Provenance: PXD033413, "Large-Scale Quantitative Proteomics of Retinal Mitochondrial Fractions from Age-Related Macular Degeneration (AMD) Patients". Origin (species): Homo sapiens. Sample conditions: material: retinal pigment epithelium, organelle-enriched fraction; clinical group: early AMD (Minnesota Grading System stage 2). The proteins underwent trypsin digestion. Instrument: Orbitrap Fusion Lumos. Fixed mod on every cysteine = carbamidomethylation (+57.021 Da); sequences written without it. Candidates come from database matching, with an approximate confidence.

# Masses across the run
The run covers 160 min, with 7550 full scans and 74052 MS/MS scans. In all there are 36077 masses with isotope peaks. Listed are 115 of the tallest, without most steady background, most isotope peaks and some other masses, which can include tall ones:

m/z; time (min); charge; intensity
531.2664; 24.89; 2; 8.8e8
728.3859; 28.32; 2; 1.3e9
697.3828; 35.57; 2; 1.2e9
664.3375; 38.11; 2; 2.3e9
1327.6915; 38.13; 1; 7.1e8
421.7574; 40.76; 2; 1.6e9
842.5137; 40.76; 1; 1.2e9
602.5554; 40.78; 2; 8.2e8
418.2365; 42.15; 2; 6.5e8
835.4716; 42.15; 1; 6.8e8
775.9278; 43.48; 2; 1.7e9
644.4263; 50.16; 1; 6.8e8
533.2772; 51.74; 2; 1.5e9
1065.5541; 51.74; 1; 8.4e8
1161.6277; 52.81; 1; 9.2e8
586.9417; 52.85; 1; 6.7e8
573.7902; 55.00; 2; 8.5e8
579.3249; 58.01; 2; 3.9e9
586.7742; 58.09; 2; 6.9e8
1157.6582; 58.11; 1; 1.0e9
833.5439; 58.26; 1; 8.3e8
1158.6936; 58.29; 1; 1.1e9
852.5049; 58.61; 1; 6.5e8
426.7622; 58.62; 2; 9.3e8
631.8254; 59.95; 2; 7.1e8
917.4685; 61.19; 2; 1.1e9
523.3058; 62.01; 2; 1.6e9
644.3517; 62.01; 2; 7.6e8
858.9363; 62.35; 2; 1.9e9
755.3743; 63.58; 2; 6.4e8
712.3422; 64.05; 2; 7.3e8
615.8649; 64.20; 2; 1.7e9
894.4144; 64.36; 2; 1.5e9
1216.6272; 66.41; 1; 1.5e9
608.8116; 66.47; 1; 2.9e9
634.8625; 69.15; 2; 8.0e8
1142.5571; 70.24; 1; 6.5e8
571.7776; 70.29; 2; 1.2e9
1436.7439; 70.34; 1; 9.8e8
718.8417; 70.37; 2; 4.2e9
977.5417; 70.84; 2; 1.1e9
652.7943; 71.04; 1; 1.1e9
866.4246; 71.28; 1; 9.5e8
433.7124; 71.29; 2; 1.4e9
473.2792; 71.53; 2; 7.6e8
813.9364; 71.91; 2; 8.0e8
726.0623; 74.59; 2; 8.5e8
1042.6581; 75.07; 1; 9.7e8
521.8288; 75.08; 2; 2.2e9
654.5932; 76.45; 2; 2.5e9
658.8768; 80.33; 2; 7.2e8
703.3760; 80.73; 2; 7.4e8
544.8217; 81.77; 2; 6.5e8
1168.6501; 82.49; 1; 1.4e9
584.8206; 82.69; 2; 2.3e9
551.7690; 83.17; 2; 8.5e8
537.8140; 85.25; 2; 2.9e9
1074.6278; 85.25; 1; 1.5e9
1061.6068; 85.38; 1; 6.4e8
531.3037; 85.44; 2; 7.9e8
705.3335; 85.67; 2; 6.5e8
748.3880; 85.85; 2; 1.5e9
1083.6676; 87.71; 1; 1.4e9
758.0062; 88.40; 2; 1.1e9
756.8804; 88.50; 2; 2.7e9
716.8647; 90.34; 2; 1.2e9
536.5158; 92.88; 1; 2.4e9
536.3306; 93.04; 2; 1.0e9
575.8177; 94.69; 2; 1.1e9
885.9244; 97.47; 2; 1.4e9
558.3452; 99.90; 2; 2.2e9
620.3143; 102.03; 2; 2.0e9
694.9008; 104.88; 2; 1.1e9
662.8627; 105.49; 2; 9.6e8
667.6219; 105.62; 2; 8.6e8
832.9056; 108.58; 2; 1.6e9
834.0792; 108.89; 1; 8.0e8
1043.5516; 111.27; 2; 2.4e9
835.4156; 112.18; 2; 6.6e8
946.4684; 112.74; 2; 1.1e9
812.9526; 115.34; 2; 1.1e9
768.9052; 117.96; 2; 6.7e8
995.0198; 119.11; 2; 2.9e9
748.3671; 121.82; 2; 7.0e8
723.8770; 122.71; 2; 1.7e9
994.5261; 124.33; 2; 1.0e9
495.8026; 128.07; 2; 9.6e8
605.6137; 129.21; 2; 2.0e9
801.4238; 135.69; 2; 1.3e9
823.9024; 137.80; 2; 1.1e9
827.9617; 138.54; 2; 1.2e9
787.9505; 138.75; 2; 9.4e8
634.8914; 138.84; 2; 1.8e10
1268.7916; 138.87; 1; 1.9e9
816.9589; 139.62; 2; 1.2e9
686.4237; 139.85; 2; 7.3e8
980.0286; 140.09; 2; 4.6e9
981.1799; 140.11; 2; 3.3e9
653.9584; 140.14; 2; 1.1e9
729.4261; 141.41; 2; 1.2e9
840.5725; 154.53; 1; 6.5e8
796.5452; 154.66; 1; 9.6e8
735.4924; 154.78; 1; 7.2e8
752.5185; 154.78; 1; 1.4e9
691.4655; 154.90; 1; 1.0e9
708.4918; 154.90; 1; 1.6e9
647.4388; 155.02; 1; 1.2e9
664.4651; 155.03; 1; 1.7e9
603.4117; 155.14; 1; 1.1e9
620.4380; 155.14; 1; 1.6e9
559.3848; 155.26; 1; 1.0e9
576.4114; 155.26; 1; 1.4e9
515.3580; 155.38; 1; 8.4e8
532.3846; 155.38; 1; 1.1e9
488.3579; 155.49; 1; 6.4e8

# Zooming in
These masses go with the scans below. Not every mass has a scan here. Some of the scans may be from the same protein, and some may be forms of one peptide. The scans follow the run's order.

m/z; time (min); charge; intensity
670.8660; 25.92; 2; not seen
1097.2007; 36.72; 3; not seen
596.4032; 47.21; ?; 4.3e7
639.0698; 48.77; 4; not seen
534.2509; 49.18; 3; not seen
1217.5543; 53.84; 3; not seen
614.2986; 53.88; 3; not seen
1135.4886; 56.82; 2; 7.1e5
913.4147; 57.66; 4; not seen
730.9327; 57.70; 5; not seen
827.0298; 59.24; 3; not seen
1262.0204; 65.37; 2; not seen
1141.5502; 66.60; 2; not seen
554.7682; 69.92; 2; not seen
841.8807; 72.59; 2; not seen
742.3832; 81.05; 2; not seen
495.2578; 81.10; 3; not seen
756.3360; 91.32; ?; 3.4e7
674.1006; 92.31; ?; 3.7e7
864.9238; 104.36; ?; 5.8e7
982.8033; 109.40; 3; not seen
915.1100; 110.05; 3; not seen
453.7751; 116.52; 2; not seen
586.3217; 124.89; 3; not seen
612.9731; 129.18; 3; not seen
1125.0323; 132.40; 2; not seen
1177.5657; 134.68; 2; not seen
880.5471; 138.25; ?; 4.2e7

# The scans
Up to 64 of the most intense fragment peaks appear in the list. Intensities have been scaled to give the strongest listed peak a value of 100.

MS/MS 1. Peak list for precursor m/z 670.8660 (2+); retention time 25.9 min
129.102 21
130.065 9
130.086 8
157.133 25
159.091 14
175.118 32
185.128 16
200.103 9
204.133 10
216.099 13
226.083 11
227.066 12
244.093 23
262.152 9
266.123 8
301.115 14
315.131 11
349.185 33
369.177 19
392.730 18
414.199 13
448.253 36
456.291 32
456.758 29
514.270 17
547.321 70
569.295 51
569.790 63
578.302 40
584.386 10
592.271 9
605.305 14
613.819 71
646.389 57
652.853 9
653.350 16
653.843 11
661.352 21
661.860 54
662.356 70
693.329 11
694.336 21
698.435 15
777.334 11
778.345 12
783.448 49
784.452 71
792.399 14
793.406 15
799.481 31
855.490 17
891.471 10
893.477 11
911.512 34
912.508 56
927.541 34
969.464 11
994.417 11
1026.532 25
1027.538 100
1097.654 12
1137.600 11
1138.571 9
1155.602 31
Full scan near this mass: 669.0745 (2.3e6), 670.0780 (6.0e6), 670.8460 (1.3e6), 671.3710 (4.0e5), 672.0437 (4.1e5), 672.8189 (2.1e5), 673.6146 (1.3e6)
Best candidate: QN[Deamidated]GIQTNKPALR - confident, 99%
Protein: Syntaxin-5 (STX5, Q13190)
Annotated peaks: 175.118: y1, 216.099: a2, 226.083: b2-H2O, 227.066: b2-NH3, 244.093: b2, 301.115: b3, 414.199: b4, 456.291: y4, 584.386: y5, 661.860: parent-H2O++, 662.356: parent-NH3++, 698.435: y6, 799.481: y7, 927.541: y8, 1097.654: y10

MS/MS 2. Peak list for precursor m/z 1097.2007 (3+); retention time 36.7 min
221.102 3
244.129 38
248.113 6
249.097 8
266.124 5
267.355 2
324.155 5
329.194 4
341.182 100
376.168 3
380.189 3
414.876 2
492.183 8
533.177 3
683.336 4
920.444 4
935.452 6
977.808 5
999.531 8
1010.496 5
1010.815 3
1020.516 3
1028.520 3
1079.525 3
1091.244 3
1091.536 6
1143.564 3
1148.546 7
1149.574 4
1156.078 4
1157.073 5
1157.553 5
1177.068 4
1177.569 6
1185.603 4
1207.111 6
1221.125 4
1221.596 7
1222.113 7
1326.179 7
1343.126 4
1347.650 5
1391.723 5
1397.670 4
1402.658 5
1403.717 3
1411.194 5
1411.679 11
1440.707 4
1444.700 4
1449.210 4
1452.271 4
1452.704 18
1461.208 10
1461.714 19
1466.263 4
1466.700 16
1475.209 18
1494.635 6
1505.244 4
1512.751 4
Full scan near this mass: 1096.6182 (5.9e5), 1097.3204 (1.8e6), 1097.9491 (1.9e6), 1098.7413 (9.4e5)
Best candidate: QHQDMPAPRPPGPRPAPPQQEGPPEQQPPQ - possible, 60%
Protein: Protein sel-1 homolog 1 (SEL1L, Q9UBV2), if the peptide is right
Annotated peaks: 244.129: y2, 248.113: b2-H2O, 249.097: b2-NH3, 266.124: b2, 324.155: y3-NH3, 341.182: y3, 376.168: b3-H2O, 492.183: b4-NH3, 920.444: y8, 1028.520: b19++, 1091.536: parent-NH3+++, 1148.546: b21-NH3++, 1157.073: b21++, 1177.068: b22-NH3++, 1177.569: b22-NH3++ isotope, 1185.603: b22++, 1402.658: b26-NH3++, 1411.194: b26++, 1466.700: b27-NH3++, 1475.209: b27++, 1512.751: y28++

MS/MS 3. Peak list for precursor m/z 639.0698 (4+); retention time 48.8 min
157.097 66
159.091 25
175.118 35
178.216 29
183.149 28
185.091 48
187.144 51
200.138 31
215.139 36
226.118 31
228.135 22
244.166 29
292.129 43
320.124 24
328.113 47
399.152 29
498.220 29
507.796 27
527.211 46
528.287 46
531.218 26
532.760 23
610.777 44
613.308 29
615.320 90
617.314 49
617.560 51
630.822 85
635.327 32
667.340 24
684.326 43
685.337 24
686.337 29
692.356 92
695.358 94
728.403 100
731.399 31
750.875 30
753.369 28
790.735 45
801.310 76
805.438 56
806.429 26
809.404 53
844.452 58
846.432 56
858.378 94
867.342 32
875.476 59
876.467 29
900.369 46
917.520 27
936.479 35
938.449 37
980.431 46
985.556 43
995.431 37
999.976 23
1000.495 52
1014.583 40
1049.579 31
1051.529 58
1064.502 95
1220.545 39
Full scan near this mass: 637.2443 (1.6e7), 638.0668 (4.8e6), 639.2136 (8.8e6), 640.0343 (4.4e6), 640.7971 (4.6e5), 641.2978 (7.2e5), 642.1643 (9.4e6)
Best candidate: SPLEKPHNGLLFPQHGDYQYGR - probable, 90%
Protein: Solute carrier family 35 member E1 (SLC35E1, Q96K37)
Annotated peaks: 157.097: a2, 175.118: y1, 185.091: b2, 498.220: y8++, 528.287: b10-H2O++, 610.777: y10++, 617.314: y21++++, 617.560: y21++++ isotope, 686.337: y5, 858.378: y7, 995.431: y8, 999.976: y17++, 1220.545: y10

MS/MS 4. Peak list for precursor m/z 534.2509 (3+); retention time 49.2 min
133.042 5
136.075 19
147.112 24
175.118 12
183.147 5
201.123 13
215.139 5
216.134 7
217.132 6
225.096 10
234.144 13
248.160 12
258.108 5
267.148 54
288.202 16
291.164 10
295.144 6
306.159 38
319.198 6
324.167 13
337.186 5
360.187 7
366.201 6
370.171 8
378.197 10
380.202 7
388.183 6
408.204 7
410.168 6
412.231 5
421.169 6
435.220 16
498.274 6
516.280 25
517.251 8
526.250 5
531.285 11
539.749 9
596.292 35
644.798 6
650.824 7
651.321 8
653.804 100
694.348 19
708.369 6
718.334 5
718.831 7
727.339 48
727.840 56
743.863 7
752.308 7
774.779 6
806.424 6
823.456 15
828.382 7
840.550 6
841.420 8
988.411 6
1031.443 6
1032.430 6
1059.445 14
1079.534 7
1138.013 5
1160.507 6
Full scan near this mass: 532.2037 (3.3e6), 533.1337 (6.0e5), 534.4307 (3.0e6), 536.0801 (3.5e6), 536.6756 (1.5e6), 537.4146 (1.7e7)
Best candidate: FFDLERENACATK - confident, 99%
Protein: Inactive phospholipase D5 (PLD5, Q8N7P1)
Annotated peaks: 133.042: imm C(cam), 147.112: y1, 248.160: y2, 267.148: a2, 295.144: b2, 319.198: y3, 410.168: b3, 526.250: b8++, 539.749: y9++, 596.292: y10++, 644.798: y11-H2O++, 653.804: y11++, 718.334: y12-H2O++, 718.831: y12-H2O++ isotope, 727.339: y12++, 727.840: y12++ isotope

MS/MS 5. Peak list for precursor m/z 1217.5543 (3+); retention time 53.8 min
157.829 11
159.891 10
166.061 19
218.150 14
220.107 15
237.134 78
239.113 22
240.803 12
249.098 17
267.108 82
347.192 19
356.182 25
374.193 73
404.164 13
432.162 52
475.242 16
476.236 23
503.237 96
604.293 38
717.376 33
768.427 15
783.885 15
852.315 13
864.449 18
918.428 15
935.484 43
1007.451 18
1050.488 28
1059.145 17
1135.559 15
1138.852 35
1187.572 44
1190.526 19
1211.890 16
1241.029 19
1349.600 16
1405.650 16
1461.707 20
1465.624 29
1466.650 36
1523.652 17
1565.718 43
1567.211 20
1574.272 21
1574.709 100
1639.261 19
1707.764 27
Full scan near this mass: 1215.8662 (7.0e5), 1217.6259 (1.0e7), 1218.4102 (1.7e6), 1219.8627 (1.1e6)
Best candidate: VHHEPQLSDKVHNDAQSFDYDHDAFLGAEEAK picked at isotope +1 - possible, 60%; or VHHEPQLSDKVHN[Deamidated]DAQSFDYDHDAFLGAEEAK - unlikely, 20%; or VHHEPQ[Deamidated]LSDKVHNDAQSFDYDHDAFLGAEEAK - unlikely, 5%
Protein: Calumenin (CALU, O43852)
Annotated peaks for the first candidate: 218.150: y2, 237.134: b2, 239.113: HE-CO internal, 249.098: HE-H2O internal, 267.108: HE internal, 347.192: y3, 356.182: b3-H2O, 374.193: b3, 475.242: a4, 476.236: y4, 503.237: b4, 604.293: y6, 717.376: y7, 864.449: y8, 918.428: b16++, 935.484: y9, 1007.451: y18++, 1187.572: y11, 1190.526: y21++, 1349.600: b23-NH3++, 1565.718: y28-NH3++, 1707.764: b30-H2O++

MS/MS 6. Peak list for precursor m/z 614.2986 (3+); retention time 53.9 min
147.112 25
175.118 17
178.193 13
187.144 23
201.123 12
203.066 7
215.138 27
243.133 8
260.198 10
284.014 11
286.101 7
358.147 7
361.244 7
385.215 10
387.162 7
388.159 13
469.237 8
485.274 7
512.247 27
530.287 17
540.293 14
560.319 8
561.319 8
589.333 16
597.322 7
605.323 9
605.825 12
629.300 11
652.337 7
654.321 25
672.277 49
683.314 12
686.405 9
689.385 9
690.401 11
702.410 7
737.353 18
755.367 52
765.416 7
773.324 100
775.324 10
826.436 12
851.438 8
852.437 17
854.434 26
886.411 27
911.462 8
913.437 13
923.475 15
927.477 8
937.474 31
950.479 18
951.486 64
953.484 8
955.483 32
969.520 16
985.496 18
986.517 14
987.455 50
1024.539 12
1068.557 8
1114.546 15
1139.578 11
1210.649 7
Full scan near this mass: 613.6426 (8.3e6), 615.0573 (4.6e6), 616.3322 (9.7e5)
Best candidate: DLRPGDTVTITCSSYR - confident, 99%
Protein: CD276 antigen (CD276, Q5ZPR3)
Annotated peaks: 175.118: y1, 187.144: TI-CO internal, 201.123: a2, 215.138: TI internal, 385.215: b3, 387.162: y6++, 469.237: b9-H2O++, 512.247: y4, 654.321: b6, 672.277: y5, 737.353: b7-H2O, 755.367: b7, 773.324: y6, 826.436: a8, 854.434: b8, 886.411: y7, 937.474: b9-H2O, 955.483: b9, 987.455: y8, 1068.557: b10
Probable second peptide in the scan: YSHLQPGDHLTDITLK [z=3] - 147.112: y1, 260.198: y2, 361.244: y3, 388.159: b3, 629.300: b5, 690.401: y6

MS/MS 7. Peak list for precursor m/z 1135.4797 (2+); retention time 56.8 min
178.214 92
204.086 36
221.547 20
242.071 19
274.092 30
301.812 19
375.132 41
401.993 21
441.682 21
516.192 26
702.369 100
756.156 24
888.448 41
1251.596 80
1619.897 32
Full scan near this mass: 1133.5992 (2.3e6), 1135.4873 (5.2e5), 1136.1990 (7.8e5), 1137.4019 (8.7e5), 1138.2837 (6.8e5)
Best candidate: VCDEPSSEDPHEWPEDITK - possible, 60%
Protein: Inactive rhomboid protein 1 (RHBDF1, Q96CC6), if the peptide is right
Annotated peaks: 375.132: b3, 516.192: PSSED internal, 702.369: y6, 888.448: y7, 1251.596: y10

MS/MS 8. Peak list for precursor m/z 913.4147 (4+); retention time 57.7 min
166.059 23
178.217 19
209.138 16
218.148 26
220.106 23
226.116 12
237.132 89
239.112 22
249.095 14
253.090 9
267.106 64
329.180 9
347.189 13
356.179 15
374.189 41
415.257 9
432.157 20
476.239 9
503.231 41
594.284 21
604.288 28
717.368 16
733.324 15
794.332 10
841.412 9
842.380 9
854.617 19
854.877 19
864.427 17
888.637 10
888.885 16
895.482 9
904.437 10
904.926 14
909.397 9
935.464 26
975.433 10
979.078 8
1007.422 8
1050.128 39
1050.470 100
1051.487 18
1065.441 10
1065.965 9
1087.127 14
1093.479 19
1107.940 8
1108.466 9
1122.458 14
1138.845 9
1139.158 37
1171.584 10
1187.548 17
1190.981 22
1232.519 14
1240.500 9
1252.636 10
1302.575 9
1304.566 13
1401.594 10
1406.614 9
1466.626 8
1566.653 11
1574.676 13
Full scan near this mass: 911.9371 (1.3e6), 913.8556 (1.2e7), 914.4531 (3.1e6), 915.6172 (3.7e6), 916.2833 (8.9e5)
Best candidate: VHHEPQLSDKVHN[Deamidated]DAQSFDYDHDAFLGAEEAK - likely, 75%; or VHHEPQLSDKVHNDAQ[Deamidated]SFDYDHDAFLGAEEAK - unlikely, 15%
Protein: Calumenin (CALU, O43852)
Annotated peaks for the first candidate: 209.138: a2, 218.148: y2, 226.116: PQ internal, 237.132: b2, 239.112: HE-CO internal, 249.095: HE-H2O internal, 253.090: HN[Deamidated] internal, 267.106: HE internal, 329.180: y3-H2O, 347.189: y3, 356.179: b3-H2O, 374.189: b3, 503.231: b4, 594.284: y11++, 604.288: y6, 717.368: y7, 733.324: y13++, 794.332: y21+++, 841.412: b7, 864.427: y8, 888.637: y31++++, 888.885: y31++++ isotope, 935.464: y9, 1007.422: y18++, 1050.128: y28+++, 1050.470: y28+++ isotope, 1093.479: b19++, 1122.458: y20++, 1138.845: y30+++, 1171.584: b10, 1187.548: y11, 1190.981: y21++, 1232.519: b21++, 1252.636: b11-H2O, 1302.575: y12, 1304.566: y23++, 1574.676: y28++

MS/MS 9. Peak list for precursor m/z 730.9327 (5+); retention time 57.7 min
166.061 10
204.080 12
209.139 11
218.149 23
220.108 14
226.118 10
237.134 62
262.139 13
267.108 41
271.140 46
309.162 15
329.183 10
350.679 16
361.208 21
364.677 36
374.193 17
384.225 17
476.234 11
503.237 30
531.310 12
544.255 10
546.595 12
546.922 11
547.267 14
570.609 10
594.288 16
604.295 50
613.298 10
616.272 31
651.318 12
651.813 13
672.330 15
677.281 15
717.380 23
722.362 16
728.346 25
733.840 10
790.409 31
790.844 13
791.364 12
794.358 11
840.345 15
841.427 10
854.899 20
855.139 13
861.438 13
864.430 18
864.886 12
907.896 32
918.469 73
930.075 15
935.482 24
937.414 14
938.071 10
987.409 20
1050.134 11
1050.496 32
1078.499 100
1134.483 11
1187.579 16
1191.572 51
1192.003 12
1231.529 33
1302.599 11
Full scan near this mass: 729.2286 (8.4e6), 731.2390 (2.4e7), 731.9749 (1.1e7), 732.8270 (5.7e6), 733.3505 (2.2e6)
Best candidate: VHHEPQLSDKVHN[Deamidated]DAQSFDYDHDAFLGAEEAK - probable, 95%
Protein: Calumenin (CALU, O43852)
Annotated peaks: 209.139: a2, 218.149: y2, 226.118: PQ internal, 237.134: b2, 267.108: HE internal, 329.183: y3-H2O, 350.679: y7-NH3++, 364.677: b6++, 374.193: b3, 476.234: y4, 503.237: b4, 546.595: b14+++, 547.267: y5, 594.288: y11++, 604.295: y6, 651.813: y12++, 717.380: y7, 728.346: b6, 790.844: y14++, 841.427: b7, 854.899: b15++, 864.430: y8, 907.896: y16++, 918.469: y9-NH3, 935.482: y9, 937.414: y25+++, 1050.134: y28+++, 1050.496: y10, 1187.579: y11, 1231.529: y22-H2O++, 1302.599: y12

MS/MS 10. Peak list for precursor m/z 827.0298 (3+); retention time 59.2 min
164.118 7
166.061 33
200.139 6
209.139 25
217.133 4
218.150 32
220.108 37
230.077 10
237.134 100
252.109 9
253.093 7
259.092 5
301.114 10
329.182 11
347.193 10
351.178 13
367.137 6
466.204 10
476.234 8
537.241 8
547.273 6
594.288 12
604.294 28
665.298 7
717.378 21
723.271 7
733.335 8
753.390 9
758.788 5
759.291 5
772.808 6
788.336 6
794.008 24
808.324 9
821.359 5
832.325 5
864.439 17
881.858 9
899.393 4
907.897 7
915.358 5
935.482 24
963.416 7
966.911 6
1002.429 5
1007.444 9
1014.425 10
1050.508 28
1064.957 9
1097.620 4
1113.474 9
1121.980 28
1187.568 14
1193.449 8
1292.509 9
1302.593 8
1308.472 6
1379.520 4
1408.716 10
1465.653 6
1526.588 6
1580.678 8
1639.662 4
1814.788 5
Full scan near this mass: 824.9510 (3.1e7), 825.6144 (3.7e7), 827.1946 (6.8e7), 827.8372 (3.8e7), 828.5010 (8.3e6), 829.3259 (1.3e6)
Relative to scan 9, the neutral mass is about 1171.56 Da lighter. Shared peaks include scan 9's y7, y8, y9, y10, y11, y11++, y12 and y16++.
Best candidate: VHNDAQSFDYDHDAFLGAEEAK - confident, 99%
Protein: Calumenin (CALU, O43852)
Annotated peaks: 200.139: y2-H2O, 209.139: a2, 218.150: y2, 230.077: ND internal, 237.134: b2, 252.109: HN internal, 253.093: DH internal, 259.092: EE internal, 301.114: NDA internal, 329.182: y3-H2O, 347.193: y3, 351.178: b3, 367.137: HND internal, 466.204: b4, 476.234: y4, 537.241: b5, 547.273: y5, 594.288: y11++, 604.294: y6, 665.298: b6, 717.378: y7, 733.335: y13++, 772.808: b13++, 794.008: y21+++, 808.324: b14++, 821.359: parent-NH3+++, 864.439: y8, 881.858: b15++, 899.393: b8, 907.897: y16++, 935.482: y9, 963.416: y17-NH3++, 966.911: b17++, 1002.429: b18++, 1007.444: y18++, 1014.425: b9, 1050.508: y10, 1064.957: y19++, 1113.474: y20-NH3++, 1121.980: y20++, 1187.568: y11, 1292.509: b11, 1302.593: y12, 1465.653: y13, 1526.588: b13-H2O, 1580.678: y14, 1814.788: y16

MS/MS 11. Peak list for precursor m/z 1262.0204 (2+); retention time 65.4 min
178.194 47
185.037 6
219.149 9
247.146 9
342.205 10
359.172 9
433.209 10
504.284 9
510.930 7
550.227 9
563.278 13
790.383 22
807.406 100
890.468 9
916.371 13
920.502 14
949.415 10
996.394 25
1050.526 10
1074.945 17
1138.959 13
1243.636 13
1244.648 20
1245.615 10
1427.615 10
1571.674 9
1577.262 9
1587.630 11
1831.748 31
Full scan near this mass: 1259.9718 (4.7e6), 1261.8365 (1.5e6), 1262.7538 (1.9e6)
Best candidate: FVEGVCPFCGYEEARGDQCDK - probable, 90%
Protein: Methionine--tRNA ligase, cytoplasmic (MARS1, P56192)
Annotated peaks: 219.149: a2, 247.146: b2, 433.209: b4, 550.227: y4, 916.371: y15++, 949.415: y8, 996.394: y16++, 1138.959: y19++, 1587.630: y13, 1831.748: y15

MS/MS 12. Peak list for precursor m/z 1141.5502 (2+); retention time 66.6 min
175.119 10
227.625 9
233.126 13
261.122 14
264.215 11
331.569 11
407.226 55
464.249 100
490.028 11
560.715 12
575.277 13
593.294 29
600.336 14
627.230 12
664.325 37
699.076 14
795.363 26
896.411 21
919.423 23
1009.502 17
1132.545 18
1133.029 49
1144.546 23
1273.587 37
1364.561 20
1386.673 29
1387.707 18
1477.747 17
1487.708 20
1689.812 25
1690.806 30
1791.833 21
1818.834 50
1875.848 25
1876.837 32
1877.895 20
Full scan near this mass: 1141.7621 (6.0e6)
Best candidate: LSVSGRDENSVELTMAEGPYK - probable, 90%
Protein: Neutral alpha-glucosidase AB (GANAB, Q14697)
Annotated peaks: 233.126: PY-CO internal, 261.122: PY internal, 407.226: y3, 464.249: y4, 575.277: y5-H2O, 593.294: y5, 600.336: b6, 664.325: y6, 795.363: y7, 896.411: y8, 1009.502: y9, 1132.545: parent-H2O++, 1133.029: parent-NH3++, 1144.546: b11, 1273.587: b12, 1386.673: b13, 1487.708: b14, 1689.812: b16, 1690.806: b16 isotope, 1818.834: b17, 1875.848: b18, 1876.837: b18 isotope

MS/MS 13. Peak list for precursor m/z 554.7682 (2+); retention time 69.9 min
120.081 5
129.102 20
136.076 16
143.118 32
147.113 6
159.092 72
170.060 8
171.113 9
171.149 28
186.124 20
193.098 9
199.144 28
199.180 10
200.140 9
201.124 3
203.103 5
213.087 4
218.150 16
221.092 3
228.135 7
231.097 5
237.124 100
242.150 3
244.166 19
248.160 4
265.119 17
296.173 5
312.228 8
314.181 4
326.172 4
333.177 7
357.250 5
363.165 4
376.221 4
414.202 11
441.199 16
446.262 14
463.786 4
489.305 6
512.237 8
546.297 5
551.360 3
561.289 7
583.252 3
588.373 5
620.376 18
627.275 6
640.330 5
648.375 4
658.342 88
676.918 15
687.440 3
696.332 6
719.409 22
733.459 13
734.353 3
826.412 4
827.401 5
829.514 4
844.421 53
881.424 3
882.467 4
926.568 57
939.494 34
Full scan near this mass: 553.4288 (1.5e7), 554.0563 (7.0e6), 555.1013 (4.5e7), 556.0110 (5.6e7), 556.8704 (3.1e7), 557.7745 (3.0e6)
Best candidate: TYWPDLDAK - confident, 99%
Protein: Inactive phospholipase D5 (PLD5, Q8N7P1)
Annotated peaks: 129.102: y1-H2O, 136.076: imm Y, 147.113: y1, 159.092: imm W, 200.140: y2-H2O, 201.124: y2-NH3, 213.087: PD internal, 218.150: y2, 237.124: a2, 265.119: b2, 326.172: PDL internal, 333.177: y3, 414.202: y7-NH3++, 441.199: PDLD internal, 446.262: y4, 512.237: PDLDA internal, 561.289: y5, 640.330: y6-H2O, 658.342: y6, 826.412: y7-H2O, 827.401: y7-NH3, 844.421: y7

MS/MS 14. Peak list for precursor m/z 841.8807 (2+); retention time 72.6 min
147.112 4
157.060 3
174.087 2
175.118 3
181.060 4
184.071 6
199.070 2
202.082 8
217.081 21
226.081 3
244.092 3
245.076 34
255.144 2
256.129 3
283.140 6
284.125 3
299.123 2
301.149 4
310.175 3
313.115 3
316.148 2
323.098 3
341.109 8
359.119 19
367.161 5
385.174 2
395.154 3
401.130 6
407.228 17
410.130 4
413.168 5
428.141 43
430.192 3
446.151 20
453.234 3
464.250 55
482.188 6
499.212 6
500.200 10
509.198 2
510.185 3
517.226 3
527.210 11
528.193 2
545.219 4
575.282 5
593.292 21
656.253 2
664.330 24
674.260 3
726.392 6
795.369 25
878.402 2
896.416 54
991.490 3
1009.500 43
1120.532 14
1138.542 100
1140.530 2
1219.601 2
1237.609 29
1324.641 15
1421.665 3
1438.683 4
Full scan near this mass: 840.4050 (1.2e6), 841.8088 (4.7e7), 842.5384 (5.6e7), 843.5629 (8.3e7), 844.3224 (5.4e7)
Relative to scan 12, the neutral mass is about 599.34 Da lighter. Shared peaks include scan 12's y3, y4, y5, y6, y7, y8 and y9. Shifted by that mass: scan 12's b11 to 545.219 (b5 here), b12 to 674.260 (b6 here).
Best candidate: DENSVELTMAEGPYK - confident, 99%
Protein: Neutral alpha-glucosidase AB (GANAB, Q14697)
Annotated peaks: 147.112: y1, 174.087: NS-CO internal, 184.071: NS-H2O internal, 202.082: NS internal, 217.081: a2, 226.081: EN-H2O internal, 244.092: EN internal, 245.076: b2, 283.140: NSV-H2O internal, 284.125: EGP internal, 301.149: NSV internal, 310.175: y2, 316.148: SVE internal, 341.109: b3-H2O, 359.119: b3, 407.228: y3, 428.141: b4-H2O, 430.192: ENSV internal, 446.151: b4, 464.250: y4, 517.226: a5, 527.210: b5-H2O, 528.193: b5-NH3, 545.219: b5, 575.282: y5-H2O, 593.292: y5, 656.253: b6-H2O, 664.330: y6, 674.260: b6, 795.369: y7, 878.402: y8-H2O, 896.416: y8, 991.490: y9-H2O, 1009.500: y9, 1120.532: y10-H2O, 1138.542: y10, 1219.601: y11-H2O, 1237.609: y11, 1324.641: y12, 1421.665: y13-NH3, 1438.683: y13

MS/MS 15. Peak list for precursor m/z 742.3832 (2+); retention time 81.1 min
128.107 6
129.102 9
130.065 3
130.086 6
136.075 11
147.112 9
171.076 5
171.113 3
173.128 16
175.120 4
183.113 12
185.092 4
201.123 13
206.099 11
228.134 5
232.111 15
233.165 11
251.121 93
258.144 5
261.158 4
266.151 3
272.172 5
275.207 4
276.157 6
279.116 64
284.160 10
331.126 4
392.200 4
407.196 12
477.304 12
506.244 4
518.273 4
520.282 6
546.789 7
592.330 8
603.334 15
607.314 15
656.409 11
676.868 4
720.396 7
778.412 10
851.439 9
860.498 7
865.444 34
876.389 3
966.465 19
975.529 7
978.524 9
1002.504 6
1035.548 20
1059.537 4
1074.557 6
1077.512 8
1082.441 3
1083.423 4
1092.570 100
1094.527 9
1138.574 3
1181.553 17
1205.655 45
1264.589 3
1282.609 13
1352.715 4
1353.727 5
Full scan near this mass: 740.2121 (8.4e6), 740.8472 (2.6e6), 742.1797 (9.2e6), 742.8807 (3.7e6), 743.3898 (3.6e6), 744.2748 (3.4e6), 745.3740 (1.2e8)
Best candidate: MFIGGLSWDTTKK - confident, 99%
Protein: Heterogeneous nuclear ribonucleoprotein D0 (HNRNPD, Q14103)
Annotated peaks: 129.102: y1-H2O, 130.086: y1-NH3, 147.112: y1, 171.113: IG internal, 173.128: LS-CO internal, 183.113: LS-H2O internal, 201.123: LS internal, 228.134: IGG internal, 233.165: FI-CO internal, 251.121: a2, 258.144: GLS internal, 261.158: FI internal, 275.207: y2, 279.116: b2, 392.200: b3, 477.304: y4, 506.244: b5, 518.273: y9++, 546.789: y10++, 592.330: y5, 603.334: y11++, 676.868: y12++, 778.412: y6, 865.444: y7, 978.524: y8, 1035.548: y9, 1074.557: y10-H2O, 1092.570: y10, 1205.655: y11, 1352.715: y12, 1353.727: y12 isotope

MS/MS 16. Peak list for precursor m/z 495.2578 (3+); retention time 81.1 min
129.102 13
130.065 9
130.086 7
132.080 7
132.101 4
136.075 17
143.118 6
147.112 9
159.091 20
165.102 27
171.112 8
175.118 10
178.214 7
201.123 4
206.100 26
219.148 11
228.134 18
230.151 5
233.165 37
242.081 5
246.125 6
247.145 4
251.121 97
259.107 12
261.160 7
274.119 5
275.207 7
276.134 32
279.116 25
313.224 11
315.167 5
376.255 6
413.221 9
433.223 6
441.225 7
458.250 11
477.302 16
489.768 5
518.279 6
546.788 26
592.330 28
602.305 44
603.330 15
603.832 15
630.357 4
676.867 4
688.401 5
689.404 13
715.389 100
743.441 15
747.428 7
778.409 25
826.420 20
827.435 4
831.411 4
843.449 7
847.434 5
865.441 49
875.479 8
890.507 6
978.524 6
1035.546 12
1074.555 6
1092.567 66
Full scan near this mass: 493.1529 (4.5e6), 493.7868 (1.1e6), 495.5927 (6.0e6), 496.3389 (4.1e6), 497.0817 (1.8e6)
The same neutral mass as scan 15, in a different charge state and at about the same time. Recurring here: scan 15's y7, y8, y9, y9++, y10, y10++, y11++ and y12++.
Best candidate: MFIGGLSWDTTKK - confident, 99%
Protein: Heterogeneous nuclear ribonucleoprotein D0 (HNRNPD, Q14103)
Annotated peaks: 129.102: y1-H2O, 130.086: y1-NH3, 143.118: IG-CO internal, 147.112: y1, 159.091: imm W, 171.112: IG internal, 201.123: LS internal, 228.134: IGG internal, 230.151: y4-H2O++, 233.165: FI-CO internal, 246.125: SW-CO internal, 251.121: a2, 261.160: FI internal, 274.119: SW internal, 275.207: y2, 279.116: b2, 315.167: GGLS internal, 376.255: y3, 433.223: y7++, 477.302: y4, 489.768: y8++, 518.279: y9++, 546.788: y10++, 592.330: y5, 603.330: y11++, 603.832: y11++ isotope, 676.867: y12++, 778.409: y6, 847.434: y7-H2O, 865.441: y7, 978.524: y8, 1035.546: y9, 1074.555: y10-H2O, 1092.567: y10

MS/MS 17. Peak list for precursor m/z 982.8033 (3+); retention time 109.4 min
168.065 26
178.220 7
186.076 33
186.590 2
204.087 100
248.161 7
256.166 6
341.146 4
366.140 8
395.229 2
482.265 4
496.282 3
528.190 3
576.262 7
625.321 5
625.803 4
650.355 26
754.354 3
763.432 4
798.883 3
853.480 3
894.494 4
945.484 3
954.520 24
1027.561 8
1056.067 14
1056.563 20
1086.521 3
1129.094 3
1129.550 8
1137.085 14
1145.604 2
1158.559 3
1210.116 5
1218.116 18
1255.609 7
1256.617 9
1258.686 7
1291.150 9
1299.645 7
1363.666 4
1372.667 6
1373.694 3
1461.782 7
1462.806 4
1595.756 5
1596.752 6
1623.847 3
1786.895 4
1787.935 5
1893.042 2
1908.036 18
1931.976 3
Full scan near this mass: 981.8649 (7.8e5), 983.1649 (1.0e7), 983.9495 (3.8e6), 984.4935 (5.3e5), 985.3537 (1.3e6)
Best candidate: ARLNWTSLLPASFTK, glycosylated (about 1241 Da of glycan, composition uncertain) - probable, 90%
Protein: Neutral cholesterol ester hydrolase 1 (NCEH1, Q6PIU2)
Annotated peaks: 168.065: oxonium HexNAc-2H2O, 186.076: oxonium HexNAc-H2O, 204.087: oxonium HexNAc, 248.161: y2, 366.140: oxonium HexHexNAc, 395.229: y3, 482.265: y4, 528.190: oxonium Hex2HexNAc, 650.355: y6, 763.432: y7, 954.520: Y1++, 1027.561: Y1+Fuc++, 1056.067: Y2++, 1056.563: Y2++ isotope, 1129.094: Y2+Fuc++, 1137.085: Y3++, 1218.116: Y4++, 1908.036: Y1

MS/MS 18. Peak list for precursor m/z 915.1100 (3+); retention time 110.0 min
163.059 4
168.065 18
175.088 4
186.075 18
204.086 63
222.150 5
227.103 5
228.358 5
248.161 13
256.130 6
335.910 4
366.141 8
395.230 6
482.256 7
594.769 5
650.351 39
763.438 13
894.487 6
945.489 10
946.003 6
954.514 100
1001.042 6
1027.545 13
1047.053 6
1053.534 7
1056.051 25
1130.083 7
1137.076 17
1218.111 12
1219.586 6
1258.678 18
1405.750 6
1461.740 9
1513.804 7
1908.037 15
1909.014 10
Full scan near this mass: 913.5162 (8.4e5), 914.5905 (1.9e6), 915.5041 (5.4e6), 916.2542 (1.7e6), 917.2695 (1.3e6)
Best candidate: ARLN[Glycan:HexNAc2Hex3Fuc1]WTSLLPASFTK - probable, 90%
Protein: Neutral cholesterol ester hydrolase 1 (NCEH1, Q6PIU2)
Annotated peaks: 168.065: oxonium HexNAc-2H2O, 186.075: oxonium HexNAc-H2O, 204.086: oxonium HexNAc, 248.161: y2, 256.130: PAS internal, 366.141: oxonium HexHexNAc, 395.230: y3, 482.256: y4, 650.351: y6, 763.438: y7, 954.514: Y1++, 1027.545: Y1+Fuc++, 1056.051: Y2++, 1137.076: Y3++, 1218.111: Y4++, 1908.037: Y1

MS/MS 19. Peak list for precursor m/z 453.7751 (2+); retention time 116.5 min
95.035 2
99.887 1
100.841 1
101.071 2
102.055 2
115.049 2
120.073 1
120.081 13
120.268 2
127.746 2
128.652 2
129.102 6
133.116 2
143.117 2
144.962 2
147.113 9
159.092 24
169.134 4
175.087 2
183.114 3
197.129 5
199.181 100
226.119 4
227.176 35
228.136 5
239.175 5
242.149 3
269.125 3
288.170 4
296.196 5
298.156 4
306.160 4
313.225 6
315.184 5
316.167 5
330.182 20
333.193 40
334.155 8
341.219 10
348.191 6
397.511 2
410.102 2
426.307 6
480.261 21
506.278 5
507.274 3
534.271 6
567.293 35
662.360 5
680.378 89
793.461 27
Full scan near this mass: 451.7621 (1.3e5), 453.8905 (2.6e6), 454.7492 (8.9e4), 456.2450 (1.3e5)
Best candidate: LLLSFWK - confident, 99%
Protein: Inactive phospholipase D5 (PLD5, Q8N7P1)
Annotated peaks: 120.081: imm F, 129.102: y1-H2O, 147.113: y1, 159.092: imm W, 199.181: a2, 227.176: b2, 306.160: FW-CO internal, 315.184: y2-H2O, 316.167: y2-NH3, 330.182: LSF-H2O internal, 333.193: y2, 334.155: FW internal, 348.191: LSF internal, 480.261: y3, 534.271: LSFW internal, 567.293: y4, 662.360: y5-H2O, 680.378: y5, 793.461: y6

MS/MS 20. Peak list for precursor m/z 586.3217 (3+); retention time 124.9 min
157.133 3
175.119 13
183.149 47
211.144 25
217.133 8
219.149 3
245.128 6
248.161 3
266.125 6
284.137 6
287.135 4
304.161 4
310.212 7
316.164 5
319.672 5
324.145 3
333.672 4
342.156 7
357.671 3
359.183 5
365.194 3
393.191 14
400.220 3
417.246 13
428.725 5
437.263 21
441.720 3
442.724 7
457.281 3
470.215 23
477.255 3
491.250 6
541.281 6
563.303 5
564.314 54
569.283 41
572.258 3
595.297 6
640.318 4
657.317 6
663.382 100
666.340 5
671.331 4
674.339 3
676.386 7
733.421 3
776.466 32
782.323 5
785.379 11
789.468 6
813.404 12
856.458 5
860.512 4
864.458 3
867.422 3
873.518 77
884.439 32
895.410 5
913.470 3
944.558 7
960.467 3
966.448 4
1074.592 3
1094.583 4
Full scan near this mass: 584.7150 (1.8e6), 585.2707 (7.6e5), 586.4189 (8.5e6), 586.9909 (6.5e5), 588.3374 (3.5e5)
Best candidate: GFHQVPFAPIVFIER - confident, 99%
Protein: Glutamine--tRNA ligase (QARS1, P47897)
Annotated peaks: 175.119: y1, 183.149: PI-CO internal, 211.144: PI internal, 217.133: PF-CO internal, 245.128: PF internal, 266.125: HQ internal, 287.135: y2-NH3, 304.161: y2, 310.212: PIV internal, 316.164: PFA internal, 324.145: b3-H2O, 333.672: b6++, 342.156: b3, 365.194: HQV internal, 400.220: y3-NH3, 417.246: y3, 437.263: y7++, 442.724: b8++, 457.281: PIVF internal, 470.215: b4, 491.250: b9++, 564.314: y4, 569.283: b5, 663.382: y5, 666.340: b6, 776.466: y6, 813.404: b7, 867.422: b8-NH3, 873.518: y7, 884.439: b8, 944.558: y8, 1074.592: y9-NH3, 1094.583: b10

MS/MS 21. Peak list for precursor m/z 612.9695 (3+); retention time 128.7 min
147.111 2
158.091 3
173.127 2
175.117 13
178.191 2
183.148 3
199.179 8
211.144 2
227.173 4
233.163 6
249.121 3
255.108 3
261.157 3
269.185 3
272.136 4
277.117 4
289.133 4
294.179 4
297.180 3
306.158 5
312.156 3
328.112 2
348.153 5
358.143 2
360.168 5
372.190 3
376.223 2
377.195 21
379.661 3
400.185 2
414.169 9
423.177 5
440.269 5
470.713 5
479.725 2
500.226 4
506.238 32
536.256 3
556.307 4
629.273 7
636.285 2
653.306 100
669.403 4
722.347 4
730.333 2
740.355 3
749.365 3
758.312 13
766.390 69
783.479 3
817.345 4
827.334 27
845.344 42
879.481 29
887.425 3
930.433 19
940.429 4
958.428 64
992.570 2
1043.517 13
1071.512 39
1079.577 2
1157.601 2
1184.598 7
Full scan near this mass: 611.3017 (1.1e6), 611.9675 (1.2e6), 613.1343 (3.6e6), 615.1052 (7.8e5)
Best candidate: DRPMEESLLLFEAMR - confident, 99%
Protein: Glutamine--tRNA ligase (QARS1, P47897)
Annotated peaks: 158.091: y1-NH3, 175.117: y1, 199.179: LL-CO internal, 227.173: LL internal, 233.163: LF-CO internal, 249.121: FE-CO internal, 255.108: b2-NH3, 261.157: LF internal, 272.136: b2, 277.117: FE internal, 289.133: y2-NH3, 306.158: y2, 348.153: FEA internal, 358.143: PME internal, 360.168: y3-NH3, 377.195: y3, 379.661: b6++, 414.169: b7-H2O++, 423.177: b7++, 470.713: b8-H2O++, 479.725: b8++, 500.226: b4, 506.238: y4, 536.256: b9++, 629.273: b5, 636.285: y5-NH3, 653.306: y5, 722.347: b12-NH3++, 749.365: y6-NH3, 758.312: b6, 766.390: y6, 817.345: a7, 827.334: b7-H2O, 845.344: b7, 879.481: y7, 930.433: a8, 940.429: b8-H2O, 958.428: b8, 992.570: y8, 1043.517: a9, 1071.512: b9, 1079.577: y9, 1184.598: b10

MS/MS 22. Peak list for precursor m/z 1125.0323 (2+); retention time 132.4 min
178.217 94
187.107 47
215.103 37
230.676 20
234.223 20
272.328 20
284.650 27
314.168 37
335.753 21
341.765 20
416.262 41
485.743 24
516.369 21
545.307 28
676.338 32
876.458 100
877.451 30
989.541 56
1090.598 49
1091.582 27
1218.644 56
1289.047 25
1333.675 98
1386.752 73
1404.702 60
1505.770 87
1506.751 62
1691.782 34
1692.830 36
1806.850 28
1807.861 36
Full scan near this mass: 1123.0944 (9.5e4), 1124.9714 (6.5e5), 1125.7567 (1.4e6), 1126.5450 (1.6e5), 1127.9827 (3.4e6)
Best candidate: DVVEN[Deamidated]GETADQTLSLMEQLR - possible, 40%
Protein: Glutamine--tRNA ligase (QARS1, P47897), if the peptide is right
Annotated peaks: 187.107: a2, 215.103: b2, 314.168: b3, 416.262: y3, 545.307: y4, 676.338: y5, 876.458: y7, 989.541: y8, 1090.598: y9, 1218.644: y10, 1333.675: y11, 1404.702: y12, 1505.770: y13, 1806.850: y16, 1807.861: y16 isotope

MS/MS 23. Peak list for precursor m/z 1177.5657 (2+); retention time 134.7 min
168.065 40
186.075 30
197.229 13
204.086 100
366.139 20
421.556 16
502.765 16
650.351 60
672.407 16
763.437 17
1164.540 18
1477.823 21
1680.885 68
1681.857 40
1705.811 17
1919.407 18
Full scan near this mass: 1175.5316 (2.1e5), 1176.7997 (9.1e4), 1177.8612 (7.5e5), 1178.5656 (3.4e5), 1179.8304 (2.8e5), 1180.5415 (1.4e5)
Best candidate: not identified

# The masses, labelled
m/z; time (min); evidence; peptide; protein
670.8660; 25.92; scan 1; QN[Deamidated]GIQTNKPALR; STX5
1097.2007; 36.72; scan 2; QHQDMPAPRPPGPRPAPPQQEGPPEQQPPQ (uncertain); SEL1L, if the peptide is right
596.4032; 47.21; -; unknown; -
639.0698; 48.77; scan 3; SPLEKPHNGLLFPQHGDYQYGR; SLC35E1
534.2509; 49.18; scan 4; FFDLERENACATK; PLD5
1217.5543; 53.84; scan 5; VHHEPQLSDKVHNDAQSFDYDHDAFLGAEEAK picked at isotope +1 (modification uncertain); CALU
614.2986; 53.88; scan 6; DLRPGDTVTITCSSYR; CD276
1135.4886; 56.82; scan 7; VCDEPSSEDPHEWPEDITK (uncertain); RHBDF1, if the peptide is right
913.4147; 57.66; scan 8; VHHEPQLSDKVHN[Deamidated]DAQSFDYDHDAFLGAEEAK (site uncertain); CALU
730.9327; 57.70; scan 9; VHHEPQLSDKVHN[Deamidated]DAQSFDYDHDAFLGAEEAK; CALU
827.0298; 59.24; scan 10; VHNDAQSFDYDHDAFLGAEEAK; CALU
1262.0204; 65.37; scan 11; FVEGVCPFCGYEEARGDQCDK; MARS1
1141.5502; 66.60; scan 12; LSVSGRDENSVELTMAEGPYK; GANAB
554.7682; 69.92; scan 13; TYWPDLDAK; PLD5
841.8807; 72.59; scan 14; DENSVELTMAEGPYK; GANAB
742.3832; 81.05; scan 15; MFIGGLSWDTTKK; HNRNPD
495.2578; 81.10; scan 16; MFIGGLSWDTTKK; HNRNPD
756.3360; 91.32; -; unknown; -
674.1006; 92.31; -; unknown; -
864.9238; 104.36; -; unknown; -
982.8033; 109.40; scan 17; ARLNWTSLLPASFTK plus an N-glycan near 1241 Da; its composition is open; NCEH1
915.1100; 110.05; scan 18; ARLN[Glycan:HexNAc2Hex3Fuc1]WTSLLPASFTK; NCEH1
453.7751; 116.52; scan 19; LLLSFWK; PLD5
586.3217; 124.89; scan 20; GFHQVPFAPIVFIER; QARS1
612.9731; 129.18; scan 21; DRPMEESLLLFEAMR; QARS1
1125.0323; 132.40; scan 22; DVVEN[Deamidated]GETADQTLSLMEQLR (only a guess); QARS1, if the peptide is right
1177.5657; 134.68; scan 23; unknown; -
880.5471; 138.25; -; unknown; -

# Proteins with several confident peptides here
- Scans 4, 13 and 19: 3 peptides of Inactive phospholipase D5 (PLD5, Q8N7P1). These scans cover residues 358-366, 380-386 and 415-427 of its 536 residues.
- Scans 5, 8, 9 and 10: 2 peptides of Calumenin (CALU, O43852). These scans cover residues 28-59 of its 315 residues.
- Scans 12 and 14: 2 peptides of Neutral alpha-glucosidase AB (GANAB, Q14697). These scans cover residues 128-148 of its 944 residues.
- Scans 20 and 21: 2 peptides of Glutamine--tRNA ligase (QARS1, P47897). These scans cover residues 377-391 and 602-616 of its 775 residues. Scan 22 may belong here too.